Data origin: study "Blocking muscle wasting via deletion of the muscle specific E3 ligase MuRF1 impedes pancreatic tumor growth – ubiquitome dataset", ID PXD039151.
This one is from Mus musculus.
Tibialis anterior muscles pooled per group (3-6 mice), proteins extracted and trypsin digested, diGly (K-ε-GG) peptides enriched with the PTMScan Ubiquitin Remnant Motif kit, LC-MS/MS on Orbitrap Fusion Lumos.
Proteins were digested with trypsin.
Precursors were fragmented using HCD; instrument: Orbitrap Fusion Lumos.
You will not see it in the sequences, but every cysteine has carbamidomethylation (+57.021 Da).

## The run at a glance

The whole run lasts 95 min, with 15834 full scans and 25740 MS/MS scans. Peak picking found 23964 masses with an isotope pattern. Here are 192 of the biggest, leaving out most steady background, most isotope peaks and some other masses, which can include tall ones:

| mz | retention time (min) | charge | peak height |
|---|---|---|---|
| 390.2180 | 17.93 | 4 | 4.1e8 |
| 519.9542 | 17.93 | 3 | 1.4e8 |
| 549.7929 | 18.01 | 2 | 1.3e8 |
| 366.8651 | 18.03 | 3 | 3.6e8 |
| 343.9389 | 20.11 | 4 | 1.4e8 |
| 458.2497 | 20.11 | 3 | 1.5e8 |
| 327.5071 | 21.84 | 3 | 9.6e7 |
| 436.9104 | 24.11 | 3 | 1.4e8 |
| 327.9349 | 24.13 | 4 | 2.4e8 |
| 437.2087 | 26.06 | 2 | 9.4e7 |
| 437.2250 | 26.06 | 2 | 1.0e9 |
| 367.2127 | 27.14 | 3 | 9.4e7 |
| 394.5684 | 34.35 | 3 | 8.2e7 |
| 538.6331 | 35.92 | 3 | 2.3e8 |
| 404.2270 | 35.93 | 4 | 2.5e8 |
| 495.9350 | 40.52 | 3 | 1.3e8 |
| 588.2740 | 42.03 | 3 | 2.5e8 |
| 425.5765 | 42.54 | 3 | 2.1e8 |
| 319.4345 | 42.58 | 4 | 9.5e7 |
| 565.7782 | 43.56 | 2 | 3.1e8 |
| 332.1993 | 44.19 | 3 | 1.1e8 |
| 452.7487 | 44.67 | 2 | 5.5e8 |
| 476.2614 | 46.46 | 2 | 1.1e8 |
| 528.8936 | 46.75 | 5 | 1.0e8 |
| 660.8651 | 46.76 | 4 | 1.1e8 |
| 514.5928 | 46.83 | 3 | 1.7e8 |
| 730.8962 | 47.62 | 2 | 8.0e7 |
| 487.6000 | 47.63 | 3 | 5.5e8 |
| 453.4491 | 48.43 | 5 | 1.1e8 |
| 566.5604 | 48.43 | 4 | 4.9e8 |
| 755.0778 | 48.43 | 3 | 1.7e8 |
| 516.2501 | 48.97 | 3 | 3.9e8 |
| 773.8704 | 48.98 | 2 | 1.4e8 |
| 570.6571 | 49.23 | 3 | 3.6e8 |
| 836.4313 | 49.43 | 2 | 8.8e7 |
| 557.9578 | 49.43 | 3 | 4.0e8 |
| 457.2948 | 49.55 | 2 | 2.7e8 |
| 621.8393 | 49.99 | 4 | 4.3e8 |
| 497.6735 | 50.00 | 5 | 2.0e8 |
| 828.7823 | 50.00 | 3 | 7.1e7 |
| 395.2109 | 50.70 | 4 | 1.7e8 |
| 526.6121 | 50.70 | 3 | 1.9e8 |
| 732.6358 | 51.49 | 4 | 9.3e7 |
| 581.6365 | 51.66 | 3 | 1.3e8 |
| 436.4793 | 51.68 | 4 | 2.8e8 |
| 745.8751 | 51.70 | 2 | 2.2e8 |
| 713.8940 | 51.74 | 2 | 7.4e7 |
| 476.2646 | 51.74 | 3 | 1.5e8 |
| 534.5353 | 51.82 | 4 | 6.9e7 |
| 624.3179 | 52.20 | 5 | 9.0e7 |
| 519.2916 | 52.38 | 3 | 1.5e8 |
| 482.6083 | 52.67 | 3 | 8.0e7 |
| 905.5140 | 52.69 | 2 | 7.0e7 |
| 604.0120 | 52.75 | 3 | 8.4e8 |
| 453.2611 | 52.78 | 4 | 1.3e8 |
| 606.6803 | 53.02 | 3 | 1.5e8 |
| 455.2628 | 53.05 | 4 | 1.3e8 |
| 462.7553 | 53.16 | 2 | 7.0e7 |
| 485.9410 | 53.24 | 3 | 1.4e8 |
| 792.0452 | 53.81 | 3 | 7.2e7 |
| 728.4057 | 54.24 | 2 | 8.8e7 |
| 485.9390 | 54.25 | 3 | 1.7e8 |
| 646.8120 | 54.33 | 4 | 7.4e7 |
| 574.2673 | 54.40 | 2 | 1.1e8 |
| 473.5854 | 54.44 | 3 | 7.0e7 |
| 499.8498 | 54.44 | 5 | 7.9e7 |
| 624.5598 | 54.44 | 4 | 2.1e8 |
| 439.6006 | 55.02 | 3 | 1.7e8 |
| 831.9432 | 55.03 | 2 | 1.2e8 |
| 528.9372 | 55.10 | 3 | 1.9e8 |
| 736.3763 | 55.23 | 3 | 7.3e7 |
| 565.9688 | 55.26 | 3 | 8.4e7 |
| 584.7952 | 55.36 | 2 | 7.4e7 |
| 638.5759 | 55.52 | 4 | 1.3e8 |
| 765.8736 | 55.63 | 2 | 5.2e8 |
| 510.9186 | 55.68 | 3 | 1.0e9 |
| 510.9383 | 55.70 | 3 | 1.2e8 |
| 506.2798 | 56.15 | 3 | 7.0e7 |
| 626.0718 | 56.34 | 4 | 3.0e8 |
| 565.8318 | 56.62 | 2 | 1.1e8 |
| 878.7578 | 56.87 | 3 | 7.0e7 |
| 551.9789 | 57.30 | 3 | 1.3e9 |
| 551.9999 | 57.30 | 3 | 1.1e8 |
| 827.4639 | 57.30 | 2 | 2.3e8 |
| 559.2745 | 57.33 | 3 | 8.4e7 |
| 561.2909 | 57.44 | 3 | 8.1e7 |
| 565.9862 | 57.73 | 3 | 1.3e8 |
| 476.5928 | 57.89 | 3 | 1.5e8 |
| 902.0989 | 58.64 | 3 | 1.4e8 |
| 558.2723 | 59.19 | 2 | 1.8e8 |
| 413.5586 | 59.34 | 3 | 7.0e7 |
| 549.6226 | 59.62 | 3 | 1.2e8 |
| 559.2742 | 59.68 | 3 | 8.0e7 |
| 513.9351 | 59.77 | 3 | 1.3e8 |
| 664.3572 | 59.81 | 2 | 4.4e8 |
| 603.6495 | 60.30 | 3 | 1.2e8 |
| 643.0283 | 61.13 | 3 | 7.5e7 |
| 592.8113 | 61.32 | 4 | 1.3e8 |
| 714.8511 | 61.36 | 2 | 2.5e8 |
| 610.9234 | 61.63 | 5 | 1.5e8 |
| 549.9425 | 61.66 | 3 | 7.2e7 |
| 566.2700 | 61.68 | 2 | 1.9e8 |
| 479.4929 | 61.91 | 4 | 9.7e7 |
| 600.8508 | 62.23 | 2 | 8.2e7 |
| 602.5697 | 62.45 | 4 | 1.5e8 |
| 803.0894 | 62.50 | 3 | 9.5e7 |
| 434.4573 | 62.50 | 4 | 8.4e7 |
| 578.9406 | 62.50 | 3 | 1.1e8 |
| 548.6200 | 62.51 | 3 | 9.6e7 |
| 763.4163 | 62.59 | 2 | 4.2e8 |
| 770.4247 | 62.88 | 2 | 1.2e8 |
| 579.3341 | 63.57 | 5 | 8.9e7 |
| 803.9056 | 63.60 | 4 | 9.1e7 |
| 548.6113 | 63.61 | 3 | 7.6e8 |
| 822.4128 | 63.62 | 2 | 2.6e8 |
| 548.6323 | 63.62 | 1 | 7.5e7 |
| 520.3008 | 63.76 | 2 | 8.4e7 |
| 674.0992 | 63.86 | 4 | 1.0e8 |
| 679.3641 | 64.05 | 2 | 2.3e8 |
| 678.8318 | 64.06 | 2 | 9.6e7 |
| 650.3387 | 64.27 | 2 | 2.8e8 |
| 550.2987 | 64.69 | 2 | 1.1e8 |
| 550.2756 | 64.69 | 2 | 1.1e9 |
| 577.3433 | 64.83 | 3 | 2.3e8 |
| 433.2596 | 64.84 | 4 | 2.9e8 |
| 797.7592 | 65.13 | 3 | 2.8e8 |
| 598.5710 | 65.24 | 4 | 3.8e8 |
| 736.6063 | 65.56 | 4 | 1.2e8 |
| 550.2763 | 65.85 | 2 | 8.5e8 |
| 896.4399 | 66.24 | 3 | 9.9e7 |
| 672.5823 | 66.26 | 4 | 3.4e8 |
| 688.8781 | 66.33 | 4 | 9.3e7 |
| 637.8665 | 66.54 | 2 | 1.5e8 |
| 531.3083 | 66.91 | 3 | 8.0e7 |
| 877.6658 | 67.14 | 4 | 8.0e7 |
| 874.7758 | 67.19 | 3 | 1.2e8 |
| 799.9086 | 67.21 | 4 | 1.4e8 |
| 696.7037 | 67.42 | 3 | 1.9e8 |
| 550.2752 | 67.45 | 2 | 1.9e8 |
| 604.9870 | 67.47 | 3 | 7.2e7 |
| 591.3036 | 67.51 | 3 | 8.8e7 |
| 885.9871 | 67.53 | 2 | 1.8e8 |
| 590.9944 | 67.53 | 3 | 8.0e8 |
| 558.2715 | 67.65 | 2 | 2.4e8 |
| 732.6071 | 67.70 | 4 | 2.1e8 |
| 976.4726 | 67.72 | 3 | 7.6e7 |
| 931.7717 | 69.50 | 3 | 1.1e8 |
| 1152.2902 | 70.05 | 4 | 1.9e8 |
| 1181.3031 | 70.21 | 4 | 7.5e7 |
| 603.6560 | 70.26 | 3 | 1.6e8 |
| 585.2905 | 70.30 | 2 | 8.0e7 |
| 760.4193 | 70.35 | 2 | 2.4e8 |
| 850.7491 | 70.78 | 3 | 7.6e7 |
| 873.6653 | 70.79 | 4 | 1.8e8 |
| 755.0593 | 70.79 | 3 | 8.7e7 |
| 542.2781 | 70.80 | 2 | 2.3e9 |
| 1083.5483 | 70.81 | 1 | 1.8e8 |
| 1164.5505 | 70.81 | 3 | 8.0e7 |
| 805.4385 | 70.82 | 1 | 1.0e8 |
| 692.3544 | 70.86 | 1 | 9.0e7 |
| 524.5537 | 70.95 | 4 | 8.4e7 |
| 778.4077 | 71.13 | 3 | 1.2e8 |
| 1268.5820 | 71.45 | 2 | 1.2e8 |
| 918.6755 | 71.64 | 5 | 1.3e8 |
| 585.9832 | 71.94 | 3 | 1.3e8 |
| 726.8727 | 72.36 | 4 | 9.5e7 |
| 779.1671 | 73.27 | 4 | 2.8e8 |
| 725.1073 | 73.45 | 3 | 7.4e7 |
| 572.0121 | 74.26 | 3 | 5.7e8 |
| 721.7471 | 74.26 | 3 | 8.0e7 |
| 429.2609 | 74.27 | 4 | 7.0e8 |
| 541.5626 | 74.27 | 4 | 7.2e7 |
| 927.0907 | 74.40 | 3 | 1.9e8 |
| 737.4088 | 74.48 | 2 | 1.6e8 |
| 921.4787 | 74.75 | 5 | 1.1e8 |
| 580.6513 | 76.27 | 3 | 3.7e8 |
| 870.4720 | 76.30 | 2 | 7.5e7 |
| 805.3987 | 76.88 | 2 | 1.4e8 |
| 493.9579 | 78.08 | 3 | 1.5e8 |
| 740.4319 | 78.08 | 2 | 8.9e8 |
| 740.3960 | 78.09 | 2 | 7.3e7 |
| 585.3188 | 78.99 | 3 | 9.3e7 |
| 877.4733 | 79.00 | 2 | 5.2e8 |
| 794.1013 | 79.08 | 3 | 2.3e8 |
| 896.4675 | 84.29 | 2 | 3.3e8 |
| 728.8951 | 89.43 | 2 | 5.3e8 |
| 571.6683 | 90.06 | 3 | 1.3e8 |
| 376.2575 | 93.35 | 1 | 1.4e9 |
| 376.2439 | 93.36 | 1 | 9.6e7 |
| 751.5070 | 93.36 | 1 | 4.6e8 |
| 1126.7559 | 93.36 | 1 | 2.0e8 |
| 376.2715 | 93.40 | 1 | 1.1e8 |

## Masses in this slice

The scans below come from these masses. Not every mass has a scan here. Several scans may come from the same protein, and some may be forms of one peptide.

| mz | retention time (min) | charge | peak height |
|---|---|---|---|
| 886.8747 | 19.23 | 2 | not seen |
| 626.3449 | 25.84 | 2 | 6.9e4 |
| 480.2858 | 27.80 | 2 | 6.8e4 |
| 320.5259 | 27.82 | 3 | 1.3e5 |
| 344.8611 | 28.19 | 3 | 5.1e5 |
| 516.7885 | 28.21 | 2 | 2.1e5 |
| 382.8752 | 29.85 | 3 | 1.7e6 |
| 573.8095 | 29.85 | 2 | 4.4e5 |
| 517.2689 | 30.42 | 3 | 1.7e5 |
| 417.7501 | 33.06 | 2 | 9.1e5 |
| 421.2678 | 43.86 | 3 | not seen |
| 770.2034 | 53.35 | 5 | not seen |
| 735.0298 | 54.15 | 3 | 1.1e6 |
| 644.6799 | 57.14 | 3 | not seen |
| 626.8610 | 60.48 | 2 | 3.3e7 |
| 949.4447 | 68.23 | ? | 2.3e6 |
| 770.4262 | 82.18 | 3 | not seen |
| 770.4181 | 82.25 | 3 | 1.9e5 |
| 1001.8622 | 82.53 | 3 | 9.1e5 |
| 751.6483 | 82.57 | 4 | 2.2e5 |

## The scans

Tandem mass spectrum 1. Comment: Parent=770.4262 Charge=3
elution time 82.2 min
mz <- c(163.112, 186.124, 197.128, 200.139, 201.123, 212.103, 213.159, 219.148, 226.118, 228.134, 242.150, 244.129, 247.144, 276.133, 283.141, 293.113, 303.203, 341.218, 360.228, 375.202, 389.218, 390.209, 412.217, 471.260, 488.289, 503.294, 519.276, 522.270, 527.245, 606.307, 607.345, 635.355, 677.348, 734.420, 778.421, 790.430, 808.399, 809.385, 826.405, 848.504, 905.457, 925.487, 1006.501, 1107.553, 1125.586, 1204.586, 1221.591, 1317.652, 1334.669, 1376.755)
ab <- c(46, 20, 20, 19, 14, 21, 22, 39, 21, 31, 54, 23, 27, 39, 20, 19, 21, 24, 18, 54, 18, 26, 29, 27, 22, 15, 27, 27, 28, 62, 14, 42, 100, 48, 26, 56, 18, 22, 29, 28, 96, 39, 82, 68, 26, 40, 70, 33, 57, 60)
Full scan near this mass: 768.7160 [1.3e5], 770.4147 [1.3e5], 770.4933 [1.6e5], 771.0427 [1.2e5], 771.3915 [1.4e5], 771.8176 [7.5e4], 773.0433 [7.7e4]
Peak identities: y3+ +GVK = 303.20, y5+ +SE = 519.28, y6+ +S = 606.31, y7+ +A = 677.35, y8+ +L = 790.43, y9+ +D = 905.46, y10+ +T = 1006.50, y11+ +T = 1107.55, y12+ +N = 1221.59, y13+ +L = 1334.67, b2+ +VF = 247.14, b3+ +Q = 375.20, b4+ +F = 522.27, b5+ +L = 635.36, b6+ +V = 734.42, y13-NH3+ = 1317.65, a2+ = 219.15, internal-LN-CO = 200.14, internal-LV = 213.16, internal-LN = 228.13, internal-LQ = 242.15, internal-FQ = 276.13, internal-VLQ = 341.22, internal-FLV = 360.23, internal-QFL = 389.22, internal-QFLV = 488.29
Proposed peptide: VFQFLVLQLNTTDLASSEGVK - 0.90

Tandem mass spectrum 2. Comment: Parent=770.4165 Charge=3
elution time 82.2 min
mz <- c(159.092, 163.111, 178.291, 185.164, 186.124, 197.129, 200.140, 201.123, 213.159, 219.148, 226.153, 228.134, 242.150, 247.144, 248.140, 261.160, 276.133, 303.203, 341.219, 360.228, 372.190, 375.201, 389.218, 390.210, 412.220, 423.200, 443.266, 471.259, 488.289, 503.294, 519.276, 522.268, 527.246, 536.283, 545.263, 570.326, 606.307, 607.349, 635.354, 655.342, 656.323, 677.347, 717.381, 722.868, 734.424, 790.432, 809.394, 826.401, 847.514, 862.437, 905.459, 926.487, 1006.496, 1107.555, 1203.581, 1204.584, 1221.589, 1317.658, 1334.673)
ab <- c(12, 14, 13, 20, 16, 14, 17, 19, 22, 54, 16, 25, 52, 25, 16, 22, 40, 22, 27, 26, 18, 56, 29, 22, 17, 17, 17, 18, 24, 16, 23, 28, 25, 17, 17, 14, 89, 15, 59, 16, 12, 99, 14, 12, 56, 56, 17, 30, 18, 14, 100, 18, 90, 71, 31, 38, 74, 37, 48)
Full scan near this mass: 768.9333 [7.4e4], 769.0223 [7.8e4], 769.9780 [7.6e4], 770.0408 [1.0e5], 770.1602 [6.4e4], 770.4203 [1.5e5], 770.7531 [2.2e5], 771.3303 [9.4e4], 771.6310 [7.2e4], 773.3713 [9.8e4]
Same precursor as scan 1 and at about the same time. Shared peaks include scan 1's y6+, y7+, y8+, y9+, y10+, y11+, y12+ and y13+.
Peak identities: y3+ +GVK = 303.20, y5+ +SE = 519.28, y6+ +S = 606.31, y7+ +A = 677.35, y8+ +L = 790.43, y9+ +D = 905.46, y10+ +T = 1006.50, y11+ +T = 1107.56, y12+ +N = 1221.59, y13+ +L = 1334.67, b2+ +VF = 247.14, b3+ +Q = 375.20, b4+ +F = 522.27, b5+ +L = 635.35, b6+ +V = 734.42, b7+ +L = 847.51, y12-H2O+ = 1203.58, y12-NH3+ = 1204.58, y13-NH3+ = 1317.66, y14-H2O++ = 722.87, a2+ = 219.15, internal-LV-CO = 185.16, internal-LN-CO = 200.14, internal-LV = 213.16, internal-LN = 228.13, internal-LQ = 242.15, internal-FQ-CO = 248.14, internal-FL = 261.16, internal-FQ = 276.13, internal-VLQ = 341.22, internal-FLV = 360.23, internal-QFL = 389.22, internal-FQF = 423.20, internal-QFLV = 488.29, internal-FQFL = 536.28
Proposed peptide: VFQFLVLQLNTTDLASSEGVK - 0.99

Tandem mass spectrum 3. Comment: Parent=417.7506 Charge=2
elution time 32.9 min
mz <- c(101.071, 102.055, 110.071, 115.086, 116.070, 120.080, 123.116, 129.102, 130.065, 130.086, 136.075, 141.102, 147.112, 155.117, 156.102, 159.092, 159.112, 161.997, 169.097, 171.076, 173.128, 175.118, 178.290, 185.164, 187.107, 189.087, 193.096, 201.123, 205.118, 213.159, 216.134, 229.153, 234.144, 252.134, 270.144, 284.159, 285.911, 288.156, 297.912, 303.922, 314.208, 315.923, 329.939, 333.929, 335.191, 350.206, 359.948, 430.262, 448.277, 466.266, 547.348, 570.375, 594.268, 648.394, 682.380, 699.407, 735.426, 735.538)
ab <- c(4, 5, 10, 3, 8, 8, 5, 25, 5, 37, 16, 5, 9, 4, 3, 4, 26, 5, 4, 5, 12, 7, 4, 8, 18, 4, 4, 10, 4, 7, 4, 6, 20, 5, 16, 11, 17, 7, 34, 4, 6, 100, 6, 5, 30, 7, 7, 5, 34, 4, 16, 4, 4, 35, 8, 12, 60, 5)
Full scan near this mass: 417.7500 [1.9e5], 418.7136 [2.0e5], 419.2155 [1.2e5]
Peak identities: y1+ +K = 147.11, y2+ +S = 234.14, y3+ +T = 335.19, y4+ +L = 448.28, y5+ +V = 547.35, y6+ +T = 648.39, y7+ +S = 735.43, b2+ +VS = 187.11, b3+ +T = 288.16, y1-H2O+ = 129.10, y1-NH3+ = 130.09, y2-H2O+ = 216.13, y4-H2O+ = 430.26, b2-H2O+ = 169.10, b3-H2O+ = 270.14, a2+ = 159.11, internal-ST-H2O = 171.08, internal-TV-CO = 173.13, internal-VL-CO = 185.16, internal-ST = 189.09, internal-TV = 201.12, internal-VL = 213.16, internal-TVL = 314.21
Proposed peptide: VSTVLTSK - 0.99

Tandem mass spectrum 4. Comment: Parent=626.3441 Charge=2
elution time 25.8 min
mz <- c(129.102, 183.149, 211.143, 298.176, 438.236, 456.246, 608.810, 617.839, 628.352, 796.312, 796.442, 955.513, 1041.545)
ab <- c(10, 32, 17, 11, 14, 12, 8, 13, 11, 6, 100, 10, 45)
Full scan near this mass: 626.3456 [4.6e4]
Peak identities: y4+ = 628.35, y6+ +PA = 796.44, y9+ +SGT = 1041.55, b2+ +PL = 211.14, b3+ +S = 298.18, b5+ +GT = 456.25, b5-H2O+ = 438.24, a2+ = 183.15
Proposed peptide: PLSGTPAPNK[GG]R - 0.90

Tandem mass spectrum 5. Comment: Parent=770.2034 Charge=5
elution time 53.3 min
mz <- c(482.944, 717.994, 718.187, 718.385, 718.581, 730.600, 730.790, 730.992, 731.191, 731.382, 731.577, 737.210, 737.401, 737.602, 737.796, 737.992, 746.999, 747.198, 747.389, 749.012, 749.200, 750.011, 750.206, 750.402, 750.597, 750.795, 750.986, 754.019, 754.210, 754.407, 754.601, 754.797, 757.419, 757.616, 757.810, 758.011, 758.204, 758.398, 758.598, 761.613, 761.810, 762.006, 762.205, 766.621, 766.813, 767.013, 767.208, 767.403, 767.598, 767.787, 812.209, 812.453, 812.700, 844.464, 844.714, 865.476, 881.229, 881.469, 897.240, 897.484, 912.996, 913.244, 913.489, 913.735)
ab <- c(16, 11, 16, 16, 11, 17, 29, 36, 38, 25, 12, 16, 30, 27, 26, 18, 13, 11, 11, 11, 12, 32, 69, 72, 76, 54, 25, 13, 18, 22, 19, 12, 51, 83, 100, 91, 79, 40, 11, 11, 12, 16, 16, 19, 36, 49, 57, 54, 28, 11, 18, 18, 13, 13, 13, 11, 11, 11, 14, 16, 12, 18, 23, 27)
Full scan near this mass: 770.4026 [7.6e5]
Peak identities: none
Proposed peptide: unidentified

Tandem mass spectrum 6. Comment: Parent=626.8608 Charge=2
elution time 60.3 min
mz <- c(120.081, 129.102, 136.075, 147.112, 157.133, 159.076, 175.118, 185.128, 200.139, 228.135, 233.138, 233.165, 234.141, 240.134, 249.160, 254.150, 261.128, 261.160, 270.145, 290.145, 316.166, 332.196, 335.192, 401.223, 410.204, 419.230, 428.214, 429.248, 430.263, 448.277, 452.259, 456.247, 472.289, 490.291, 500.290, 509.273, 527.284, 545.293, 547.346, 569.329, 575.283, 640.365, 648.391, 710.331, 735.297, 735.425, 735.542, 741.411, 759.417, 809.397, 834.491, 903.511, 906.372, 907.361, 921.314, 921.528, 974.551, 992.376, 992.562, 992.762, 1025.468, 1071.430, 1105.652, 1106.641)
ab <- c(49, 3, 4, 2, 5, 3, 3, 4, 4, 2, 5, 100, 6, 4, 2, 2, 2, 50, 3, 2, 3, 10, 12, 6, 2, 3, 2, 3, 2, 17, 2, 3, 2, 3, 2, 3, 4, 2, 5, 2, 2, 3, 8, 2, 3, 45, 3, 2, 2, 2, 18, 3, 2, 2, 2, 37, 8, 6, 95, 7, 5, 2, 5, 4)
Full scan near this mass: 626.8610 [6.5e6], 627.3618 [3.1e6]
Peak identities: y1+ +K = 147.11, y2+ +S = 234.14, y3+ +T = 335.19, y4+ +L = 448.28, y5+ +V = 547.35, y6+ +T = 648.39, y7+ +S = 735.43, y8+ +V = 834.49, y9+ +S = 921.53, y10+ +A = 992.56, y11+ +L = 1105.65, b2+ +FL = 261.16, b3+ +A = 332.20, b4+ +S = 419.23, y1-H2O+ = 129.10, y4-H2O+ = 430.26, y9-H2O+ = 903.51, y9-H2O++ = 452.26, y10-H2O+ = 974.55, b4-H2O+ = 401.22, b5-H2O+ = 500.29, a2+ = 233.17, internal-LA-CO = 157.13, internal-AS = 159.08, internal-LA = 185.13, imm F = 120.08
Proposed peptide: FLASVSTVLTSK - 0.50; else FIASVSTVLTSK - 0.50
I/L variants: identical fragment masses.

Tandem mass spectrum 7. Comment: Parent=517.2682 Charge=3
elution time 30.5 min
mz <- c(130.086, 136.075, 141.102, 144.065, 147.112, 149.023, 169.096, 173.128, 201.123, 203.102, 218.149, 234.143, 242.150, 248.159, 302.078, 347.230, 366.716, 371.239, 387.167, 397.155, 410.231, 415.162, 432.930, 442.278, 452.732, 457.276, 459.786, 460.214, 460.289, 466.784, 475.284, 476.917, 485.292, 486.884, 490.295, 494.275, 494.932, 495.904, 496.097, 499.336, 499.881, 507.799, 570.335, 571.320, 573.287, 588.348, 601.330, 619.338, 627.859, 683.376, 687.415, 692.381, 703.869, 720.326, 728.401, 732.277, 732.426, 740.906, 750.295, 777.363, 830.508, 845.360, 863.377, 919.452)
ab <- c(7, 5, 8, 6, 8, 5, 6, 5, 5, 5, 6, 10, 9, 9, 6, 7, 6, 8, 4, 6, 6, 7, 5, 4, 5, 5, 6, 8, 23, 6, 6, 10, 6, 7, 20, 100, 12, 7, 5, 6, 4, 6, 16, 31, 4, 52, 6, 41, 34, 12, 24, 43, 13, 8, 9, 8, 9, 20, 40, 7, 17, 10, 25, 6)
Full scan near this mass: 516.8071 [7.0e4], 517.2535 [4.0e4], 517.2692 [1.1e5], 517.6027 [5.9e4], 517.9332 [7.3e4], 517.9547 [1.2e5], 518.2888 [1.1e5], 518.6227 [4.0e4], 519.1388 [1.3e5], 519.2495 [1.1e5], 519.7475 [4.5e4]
Peak identities: y1+ +K = 147.11, y2+ +A = 218.15, y3+ +K[GG] = 460.29, y4+ +Q = 588.35, y5+ +V = 687.42, y11++ = 703.87, b1+ +[Acetyl]-T = 144.07, b6+ = 750.30, b7+ +L = 863.38, y1-NH3+ = 130.09, y2-NH3+ = 201.12, y3-H2O+ = 442.28, y4-H2O+ = 570.34, y4-NH3+ = 571.32, b6-H2O+ = 732.28, b7-H2O+ = 845.36
Proposed peptide: [Acetyl]-TM[Oxidation]DKSELVQK[GG]AK - 0.99

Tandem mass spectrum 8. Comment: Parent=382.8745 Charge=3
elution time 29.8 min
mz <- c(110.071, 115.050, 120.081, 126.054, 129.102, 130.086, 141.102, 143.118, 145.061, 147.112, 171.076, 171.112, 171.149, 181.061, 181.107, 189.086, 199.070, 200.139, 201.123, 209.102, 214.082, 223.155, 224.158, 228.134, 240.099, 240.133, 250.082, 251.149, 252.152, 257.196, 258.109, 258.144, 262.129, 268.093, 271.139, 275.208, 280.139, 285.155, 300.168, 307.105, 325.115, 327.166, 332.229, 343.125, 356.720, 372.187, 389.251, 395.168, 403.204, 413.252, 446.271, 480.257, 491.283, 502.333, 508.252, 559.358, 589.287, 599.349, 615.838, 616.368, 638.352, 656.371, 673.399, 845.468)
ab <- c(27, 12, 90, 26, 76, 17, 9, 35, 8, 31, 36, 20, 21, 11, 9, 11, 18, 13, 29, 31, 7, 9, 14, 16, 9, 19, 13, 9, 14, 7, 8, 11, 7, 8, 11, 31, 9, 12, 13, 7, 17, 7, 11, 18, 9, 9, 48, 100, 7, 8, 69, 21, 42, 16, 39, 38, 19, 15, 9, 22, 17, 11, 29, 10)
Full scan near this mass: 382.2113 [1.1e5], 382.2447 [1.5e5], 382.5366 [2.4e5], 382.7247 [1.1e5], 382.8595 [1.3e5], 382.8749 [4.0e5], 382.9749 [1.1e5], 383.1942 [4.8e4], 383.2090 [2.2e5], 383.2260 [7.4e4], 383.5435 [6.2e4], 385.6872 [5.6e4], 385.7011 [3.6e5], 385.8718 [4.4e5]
Peak identities: y1+ +K = 147.11, y2+ +K[GG] = 389.25, y3+ +G = 446.27, y4+ +L = 559.36, y5+ +N = 673.40, y1-H2O+ = 129.10, y1-NH3+ = 130.09, y5-NH3+ = 656.37, b2-H2O+ = 199.07, b4-H2O+ = 343.13, a2+ = 189.09, internal-SGL-H2O = 240.13, internal-SGL = 258.14, internal-GLN = 285.16, internal-SGLN = 372.19, internal-LGK[GG] = 413.25
Proposed peptide: ESSGLNLGK[GG]K - 0.99

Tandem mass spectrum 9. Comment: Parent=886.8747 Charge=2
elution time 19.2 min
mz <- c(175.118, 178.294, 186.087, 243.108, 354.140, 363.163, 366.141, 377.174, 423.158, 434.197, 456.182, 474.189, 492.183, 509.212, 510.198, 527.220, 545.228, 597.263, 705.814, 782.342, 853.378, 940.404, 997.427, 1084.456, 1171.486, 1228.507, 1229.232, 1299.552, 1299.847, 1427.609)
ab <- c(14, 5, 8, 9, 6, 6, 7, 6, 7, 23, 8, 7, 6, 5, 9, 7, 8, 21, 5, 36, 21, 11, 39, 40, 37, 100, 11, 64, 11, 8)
Peak identities: y1+ +R = 175.12, y3+ +SD = 377.17, y4+ +G = 434.20, y5+ +Y = 597.26, y7+ +GQ = 782.34, y8+ +A = 853.38, y9+ +S = 940.40, y10+ +G = 997.43, y11+ +S = 1084.46, y12+ +S = 1171.49, y13+ +G = 1228.51, y14+ +A = 1299.55, y15+ +Q = 1427.61, b6+ = 474.19, b7+ +A = 545.23, b6-H2O+ = 456.18, b7-H2O+ = 527.22, internal-GQ = 186.09, internal-GGQ = 243.11
Proposed peptide: GSSGGQAGSSGSAGQYGSDR - 0.99

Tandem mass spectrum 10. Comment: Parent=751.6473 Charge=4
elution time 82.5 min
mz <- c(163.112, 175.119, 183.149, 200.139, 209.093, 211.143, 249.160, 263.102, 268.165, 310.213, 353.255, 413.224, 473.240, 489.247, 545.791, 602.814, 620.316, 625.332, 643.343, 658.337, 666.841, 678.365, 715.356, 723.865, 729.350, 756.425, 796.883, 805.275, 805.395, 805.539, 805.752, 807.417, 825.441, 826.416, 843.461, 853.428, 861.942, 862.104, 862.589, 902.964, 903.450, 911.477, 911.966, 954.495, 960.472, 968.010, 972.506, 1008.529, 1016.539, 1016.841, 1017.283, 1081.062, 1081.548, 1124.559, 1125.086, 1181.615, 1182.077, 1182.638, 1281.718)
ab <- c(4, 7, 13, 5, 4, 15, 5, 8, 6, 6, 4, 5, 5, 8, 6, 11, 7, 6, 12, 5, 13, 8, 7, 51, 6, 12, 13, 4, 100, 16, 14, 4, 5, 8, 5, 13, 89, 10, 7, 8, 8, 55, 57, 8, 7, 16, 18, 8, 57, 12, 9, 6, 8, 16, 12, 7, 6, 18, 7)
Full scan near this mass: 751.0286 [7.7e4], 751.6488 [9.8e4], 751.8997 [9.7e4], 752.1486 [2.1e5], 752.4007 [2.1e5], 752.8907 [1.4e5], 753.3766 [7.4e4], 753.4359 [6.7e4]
Peak identities: y1+ +R = 175.12, y5+ = 620.32, y8++ +SNR = 489.25, y9++ +L = 545.79, y10++ +N = 602.81, y11++ +Q = 666.84, y12++ +N = 723.87, y13++ +Y = 805.40, y14++ +L = 861.94, y15++ +V = 911.48, y16++ +L = 968.01, y17++ +P = 1016.54, y18++ +E = 1081.06, y21+++ +LLS = 825.44, b2+ +FD = 263.10, b6+ = 643.34, b7+ +L = 756.43, b8+ +S = 843.46, b9+ +E = 972.51, b11+ +PL = 1182.64, b12+ +V = 1281.72, y8-NH3+ = 960.47, y11-NH3++ = 658.34, y12-NH3++ = 715.36, y13-NH3++ = 796.88, y14-NH3++ = 853.43, y15-NH3++ = 902.96, b6-H2O+ = 625.33, b9-H2O+ = 954.50, internal-PL-CO = 183.15, internal-PL = 211.14, internal-LGP = 268.17, internal-PLV = 310.21
Proposed peptide: FDLGPLLSEPLVLYNQNLSNRPSFNR - 0.99

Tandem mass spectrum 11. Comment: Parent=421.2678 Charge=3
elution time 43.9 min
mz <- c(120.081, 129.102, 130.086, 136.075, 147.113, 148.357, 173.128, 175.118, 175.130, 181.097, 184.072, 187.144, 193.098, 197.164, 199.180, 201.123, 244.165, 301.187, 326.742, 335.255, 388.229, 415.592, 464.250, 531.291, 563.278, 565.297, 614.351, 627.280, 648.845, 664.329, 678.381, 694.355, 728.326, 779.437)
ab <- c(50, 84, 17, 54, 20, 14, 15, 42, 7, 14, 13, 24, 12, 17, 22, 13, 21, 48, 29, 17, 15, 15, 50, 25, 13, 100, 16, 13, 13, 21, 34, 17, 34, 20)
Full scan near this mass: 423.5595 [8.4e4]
Peak identities: y1+ +K = 147.11, y2+ +P = 244.17, y3+ +G = 301.19, y4+ +Y = 464.25, y5+ +T = 565.30, y6+ +I = 678.38, y1-H2O+ = 129.10, y1-NH3+ = 130.09, p-NH3+++ = 415.59, imm Y = 136.08
Proposed peptide: KIKLTITYGPK - 0.99

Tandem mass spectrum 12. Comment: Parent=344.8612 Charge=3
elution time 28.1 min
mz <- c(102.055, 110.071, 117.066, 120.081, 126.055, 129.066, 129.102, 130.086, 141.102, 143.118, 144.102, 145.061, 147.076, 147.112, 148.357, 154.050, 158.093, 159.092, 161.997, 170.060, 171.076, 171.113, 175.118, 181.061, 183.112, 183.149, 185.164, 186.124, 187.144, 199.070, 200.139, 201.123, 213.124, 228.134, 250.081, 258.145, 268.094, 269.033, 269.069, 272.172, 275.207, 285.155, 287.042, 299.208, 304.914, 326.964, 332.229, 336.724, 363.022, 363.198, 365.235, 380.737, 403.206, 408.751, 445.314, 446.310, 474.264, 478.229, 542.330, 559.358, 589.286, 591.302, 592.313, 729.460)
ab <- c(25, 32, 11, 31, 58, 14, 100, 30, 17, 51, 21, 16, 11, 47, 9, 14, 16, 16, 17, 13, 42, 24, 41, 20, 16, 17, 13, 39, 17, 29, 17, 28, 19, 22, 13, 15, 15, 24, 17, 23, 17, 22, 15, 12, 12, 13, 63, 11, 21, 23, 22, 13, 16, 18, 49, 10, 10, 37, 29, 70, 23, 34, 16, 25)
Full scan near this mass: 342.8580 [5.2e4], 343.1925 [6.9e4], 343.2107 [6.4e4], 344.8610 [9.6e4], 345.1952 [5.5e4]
Against scan 8, the neutral mass is about 114.04 Da lighter. Recurring here: that scan's y1+. Shifted by that mass: that scan's y2+ to 275.21, y3+ to 332.23, y4+ to 445.31, y5+ to 559.36.
Peak identities: y1+ +K = 147.11, y2+ +K = 275.21, y3+ +G = 332.23, y4+ +L = 445.31, y5+ +N = 559.36, y6++ +L = 336.72, y7+ +G = 729.46, y7++ = 365.24, y8++ +S = 408.75, y1-H2O+ = 129.10, y1-NH3+ = 130.09, y5-NH3+ = 542.33, b2-H2O+ = 199.07, a1+ = 102.06, internal-SGL = 258.15, internal-GLN = 285.16, internal-LGK = 299.21
Proposed peptide: ESSGLNLGKK - 0.99

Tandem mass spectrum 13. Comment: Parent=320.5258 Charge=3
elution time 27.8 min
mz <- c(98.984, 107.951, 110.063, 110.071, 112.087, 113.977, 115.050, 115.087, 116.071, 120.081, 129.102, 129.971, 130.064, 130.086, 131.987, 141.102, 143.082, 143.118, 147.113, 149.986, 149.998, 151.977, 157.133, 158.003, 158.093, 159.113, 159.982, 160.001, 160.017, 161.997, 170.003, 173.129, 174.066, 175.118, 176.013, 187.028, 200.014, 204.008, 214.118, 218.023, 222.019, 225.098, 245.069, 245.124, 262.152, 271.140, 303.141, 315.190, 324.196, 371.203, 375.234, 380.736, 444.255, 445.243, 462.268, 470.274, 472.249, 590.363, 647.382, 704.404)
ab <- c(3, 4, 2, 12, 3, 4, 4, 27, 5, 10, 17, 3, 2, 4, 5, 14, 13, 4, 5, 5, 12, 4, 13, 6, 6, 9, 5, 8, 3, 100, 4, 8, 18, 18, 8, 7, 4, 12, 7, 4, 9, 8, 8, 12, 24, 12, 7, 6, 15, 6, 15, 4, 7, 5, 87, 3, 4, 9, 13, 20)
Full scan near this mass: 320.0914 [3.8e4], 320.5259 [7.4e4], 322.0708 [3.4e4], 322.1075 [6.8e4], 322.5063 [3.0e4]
Peak identities: y1+ +R = 175.12, y2+ +S = 262.15, y3+ +L = 375.23, y4+ +S = 462.27, y5+ +K[GG] = 704.40, b2+ +AA = 143.08, y1-NH3+ = 158.09, y2-NH3+ = 245.12, y4-H2O+ = 444.26, y4-NH3+ = 445.24, a2+ = 115.09, imm R-NH3 = 112.09
Proposed peptide: AAIK[GG]SLSR - 0.99

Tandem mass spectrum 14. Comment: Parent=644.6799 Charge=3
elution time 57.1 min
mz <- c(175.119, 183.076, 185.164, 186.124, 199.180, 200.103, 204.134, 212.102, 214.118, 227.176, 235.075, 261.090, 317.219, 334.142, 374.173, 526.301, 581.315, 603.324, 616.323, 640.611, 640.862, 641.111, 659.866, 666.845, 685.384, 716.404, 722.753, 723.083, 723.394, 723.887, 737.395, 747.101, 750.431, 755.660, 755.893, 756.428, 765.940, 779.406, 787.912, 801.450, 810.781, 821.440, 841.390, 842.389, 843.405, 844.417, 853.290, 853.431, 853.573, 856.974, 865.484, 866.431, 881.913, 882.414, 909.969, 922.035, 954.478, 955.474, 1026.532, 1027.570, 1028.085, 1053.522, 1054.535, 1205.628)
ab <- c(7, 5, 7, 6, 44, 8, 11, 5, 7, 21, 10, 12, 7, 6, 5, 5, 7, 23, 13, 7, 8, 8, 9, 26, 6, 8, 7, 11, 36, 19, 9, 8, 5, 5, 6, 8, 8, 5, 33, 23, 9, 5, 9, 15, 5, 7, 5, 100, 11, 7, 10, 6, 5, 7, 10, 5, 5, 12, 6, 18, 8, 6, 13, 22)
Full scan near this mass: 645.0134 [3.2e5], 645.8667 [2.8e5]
Peak identities: y2+ +GK = 204.13, y3+ +L = 317.22, y13++ = 616.32, y14++ +T = 666.85, y15++ +L = 723.39, y16++ +E = 787.91, y17++ +M = 853.43, y18++ +I = 909.97, b2+ +LI = 227.18, y2-H2O+ = 186.12, y16-NH3++ = 779.41, y17-H2O++ = 844.42, a2+ = 199.18, internal-ME = 261.09, internal-IME = 374.17
Proposed peptide: LIMELTGGGRESSGLNLGK - 0.90

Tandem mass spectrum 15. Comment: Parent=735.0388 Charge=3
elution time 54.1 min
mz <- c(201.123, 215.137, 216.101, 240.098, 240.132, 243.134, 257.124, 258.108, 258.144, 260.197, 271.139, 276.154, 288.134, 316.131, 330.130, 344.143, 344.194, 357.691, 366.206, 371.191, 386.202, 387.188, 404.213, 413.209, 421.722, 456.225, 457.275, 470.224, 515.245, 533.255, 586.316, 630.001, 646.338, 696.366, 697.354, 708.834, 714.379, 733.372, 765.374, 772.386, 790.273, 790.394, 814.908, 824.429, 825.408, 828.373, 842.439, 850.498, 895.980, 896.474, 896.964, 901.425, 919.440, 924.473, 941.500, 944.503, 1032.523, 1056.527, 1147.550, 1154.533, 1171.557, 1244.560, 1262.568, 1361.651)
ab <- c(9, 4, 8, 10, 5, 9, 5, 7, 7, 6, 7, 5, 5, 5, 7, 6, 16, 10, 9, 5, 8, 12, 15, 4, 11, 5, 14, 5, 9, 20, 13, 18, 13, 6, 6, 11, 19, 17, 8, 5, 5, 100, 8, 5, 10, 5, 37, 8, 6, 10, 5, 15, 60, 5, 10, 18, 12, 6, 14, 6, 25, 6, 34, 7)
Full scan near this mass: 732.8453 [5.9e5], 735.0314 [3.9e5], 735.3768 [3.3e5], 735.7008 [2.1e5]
Peak identities: y2+ +EK = 276.15, y3+ +Q = 404.21, y4+ +E = 533.26, y5+ +L = 646.34, y6+ +S = 733.37, y7+ +G = 790.39, y8+ +E = 919.44, y9+ +L = 1032.52, y10+ +D = 1147.55, y11+ +D = 1262.57, y12+ +V = 1361.65, y2-H2O+ = 258.14, y3-H2O+ = 386.20, y3-NH3+ = 387.19, y4-H2O+ = 515.25, y7-H2O+ = 772.39, y8-H2O+ = 901.43, y11-H2O+ = 1244.56, b11-H2O++ = 697.35, internal-SL = 201.12, internal-LE-CO = 215.14, internal-EQ-H2O = 240.10, internal-LE = 243.13, internal-QQ = 257.12, internal-EQ = 258.11, internal-VDD = 330.13, internal-DDL = 344.14, internal-LEQ = 371.19
Proposed peptide: VK[GG]LEQQVDDLEGSLEQEK at M+2 - 0.99

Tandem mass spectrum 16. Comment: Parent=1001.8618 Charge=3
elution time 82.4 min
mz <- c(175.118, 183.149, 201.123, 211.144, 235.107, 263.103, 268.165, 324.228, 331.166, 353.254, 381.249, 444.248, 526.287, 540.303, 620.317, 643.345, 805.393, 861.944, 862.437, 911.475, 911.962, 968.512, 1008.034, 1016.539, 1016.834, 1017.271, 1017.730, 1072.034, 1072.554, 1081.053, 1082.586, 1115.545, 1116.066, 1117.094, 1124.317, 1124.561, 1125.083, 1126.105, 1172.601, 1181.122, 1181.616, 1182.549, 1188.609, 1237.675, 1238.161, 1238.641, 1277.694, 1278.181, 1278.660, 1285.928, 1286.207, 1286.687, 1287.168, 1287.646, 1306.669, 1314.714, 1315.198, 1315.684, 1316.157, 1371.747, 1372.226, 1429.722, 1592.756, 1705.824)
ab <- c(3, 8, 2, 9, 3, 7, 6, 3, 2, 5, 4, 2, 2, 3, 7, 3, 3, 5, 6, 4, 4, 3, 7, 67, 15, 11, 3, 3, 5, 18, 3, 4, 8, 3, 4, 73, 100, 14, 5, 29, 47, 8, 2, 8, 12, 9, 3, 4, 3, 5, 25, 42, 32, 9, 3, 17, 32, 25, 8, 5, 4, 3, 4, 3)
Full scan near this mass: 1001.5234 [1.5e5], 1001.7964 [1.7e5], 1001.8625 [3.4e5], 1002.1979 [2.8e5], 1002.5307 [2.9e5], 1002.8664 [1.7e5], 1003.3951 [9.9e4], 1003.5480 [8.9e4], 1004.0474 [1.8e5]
Same neutral mass as scan 10, in a different charge state and at about the same time. Shared peaks include that scan's b6+, y1+, y5+, y13++, y14++, y15++, y17++ and y18++.
Peak identities: y1+ +R = 175.12, y5+ = 620.32, y13++ = 805.39, y14++ +L = 861.94, y15++ +V = 911.48, y17++ +PL = 1016.54, y18++ +E = 1081.05, y19++ +S = 1124.56, y20++ +L = 1181.12, y21++ +L = 1237.68, y22++ +P = 1286.21, y23++ +G = 1314.71, b2+ +FD = 263.10, b6+ = 643.35, y9-H2O+ = 1072.55, y13-NH3+ = 1592.76, y14-NH3+ = 1705.82, y17-NH3++ = 1008.03, y18-H2O++ = 1072.03, y19-NH3++ = 1116.07, y20-NH3++ = 1172.60, y22-NH3++ = 1277.69, a2+ = 235.11, internal-LGP = 268.17, internal-PLL = 324.23, internal-LGPL = 381.25, internal-PLLSE = 540.30, y20++ iso1 = 1181.62
Proposed peptide: FDLGPLLSEPLVLYNQNLSNRPSFNR - 0.99

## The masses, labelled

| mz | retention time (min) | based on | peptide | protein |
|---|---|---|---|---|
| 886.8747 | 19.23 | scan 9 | GSSGGQAGSSGSAGQYGSDR | Myoz1 |
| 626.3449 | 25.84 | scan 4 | PLSGTPAPNK[GG]R | Myoz1 |
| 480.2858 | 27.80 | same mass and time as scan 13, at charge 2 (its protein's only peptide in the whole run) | AAIK[GG]SLSR | Psmd5 (rests on one peptide) |
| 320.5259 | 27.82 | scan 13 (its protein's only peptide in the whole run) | AAIK[GG]SLSR | Psmd5 (rests on one peptide) |
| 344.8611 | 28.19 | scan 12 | ESSGLNLGKK | Myoz1 |
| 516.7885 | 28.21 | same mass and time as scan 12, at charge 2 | ESSGLNLGKK | Myoz1 |
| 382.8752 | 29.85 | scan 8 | ESSGLNLGK[GG]K | Myoz1 |
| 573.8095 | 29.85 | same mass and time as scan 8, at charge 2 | ESSGLNLGK[GG]K | Myoz1 |
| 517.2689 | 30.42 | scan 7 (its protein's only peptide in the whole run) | [Acetyl]-TM[Oxidation]DKSELVQK[GG]AK | Ywhab (rests on one peptide) |
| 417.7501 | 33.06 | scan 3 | VSTVLTSK | Hba (or a close relative) |
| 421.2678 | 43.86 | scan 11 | KIKLTITYGPK | Fabp1 |
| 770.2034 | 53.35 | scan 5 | unknown | - |
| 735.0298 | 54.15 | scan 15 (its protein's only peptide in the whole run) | VK[GG]LEQQVDDLEGSLEQEK at M+2 | Myh7 (or a close relative) (rests on one peptide) |
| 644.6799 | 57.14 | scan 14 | LIMELTGGGRESSGLNLGK | Myoz1 |
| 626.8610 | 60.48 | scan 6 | FLASVSTVLTSK (I or L uncertain) | Hba (or a close relative) |
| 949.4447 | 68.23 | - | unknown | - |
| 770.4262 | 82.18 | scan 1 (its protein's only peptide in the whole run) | VFQFLVLQLNTTDLASSEGVK | Mrpl37 (rests on one peptide) |
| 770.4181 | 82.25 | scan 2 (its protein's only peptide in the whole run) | VFQFLVLQLNTTDLASSEGVK | Mrpl37 (rests on one peptide) |
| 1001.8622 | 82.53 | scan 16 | FDLGPLLSEPLVLYNQNLSNRPSFNR | Myoz1 |
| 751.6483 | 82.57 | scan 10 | FDLGPLLSEPLVLYNQNLSNRPSFNR | Myoz1 |

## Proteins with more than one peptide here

- Scans 3 and 6: 2 peptides of Hemoglobin subunit alpha (Hba, P01942). These scans cover residues 129-140 of its 142 residues.
- Scans 4, 8, 9, 10, 12, 14 and 16: 5 peptides of Myozenin-1 (Myoz1, Q9JK37). These scans cover residues 2-12, 18-37, 110-129 and 242-267 of its 296 residues.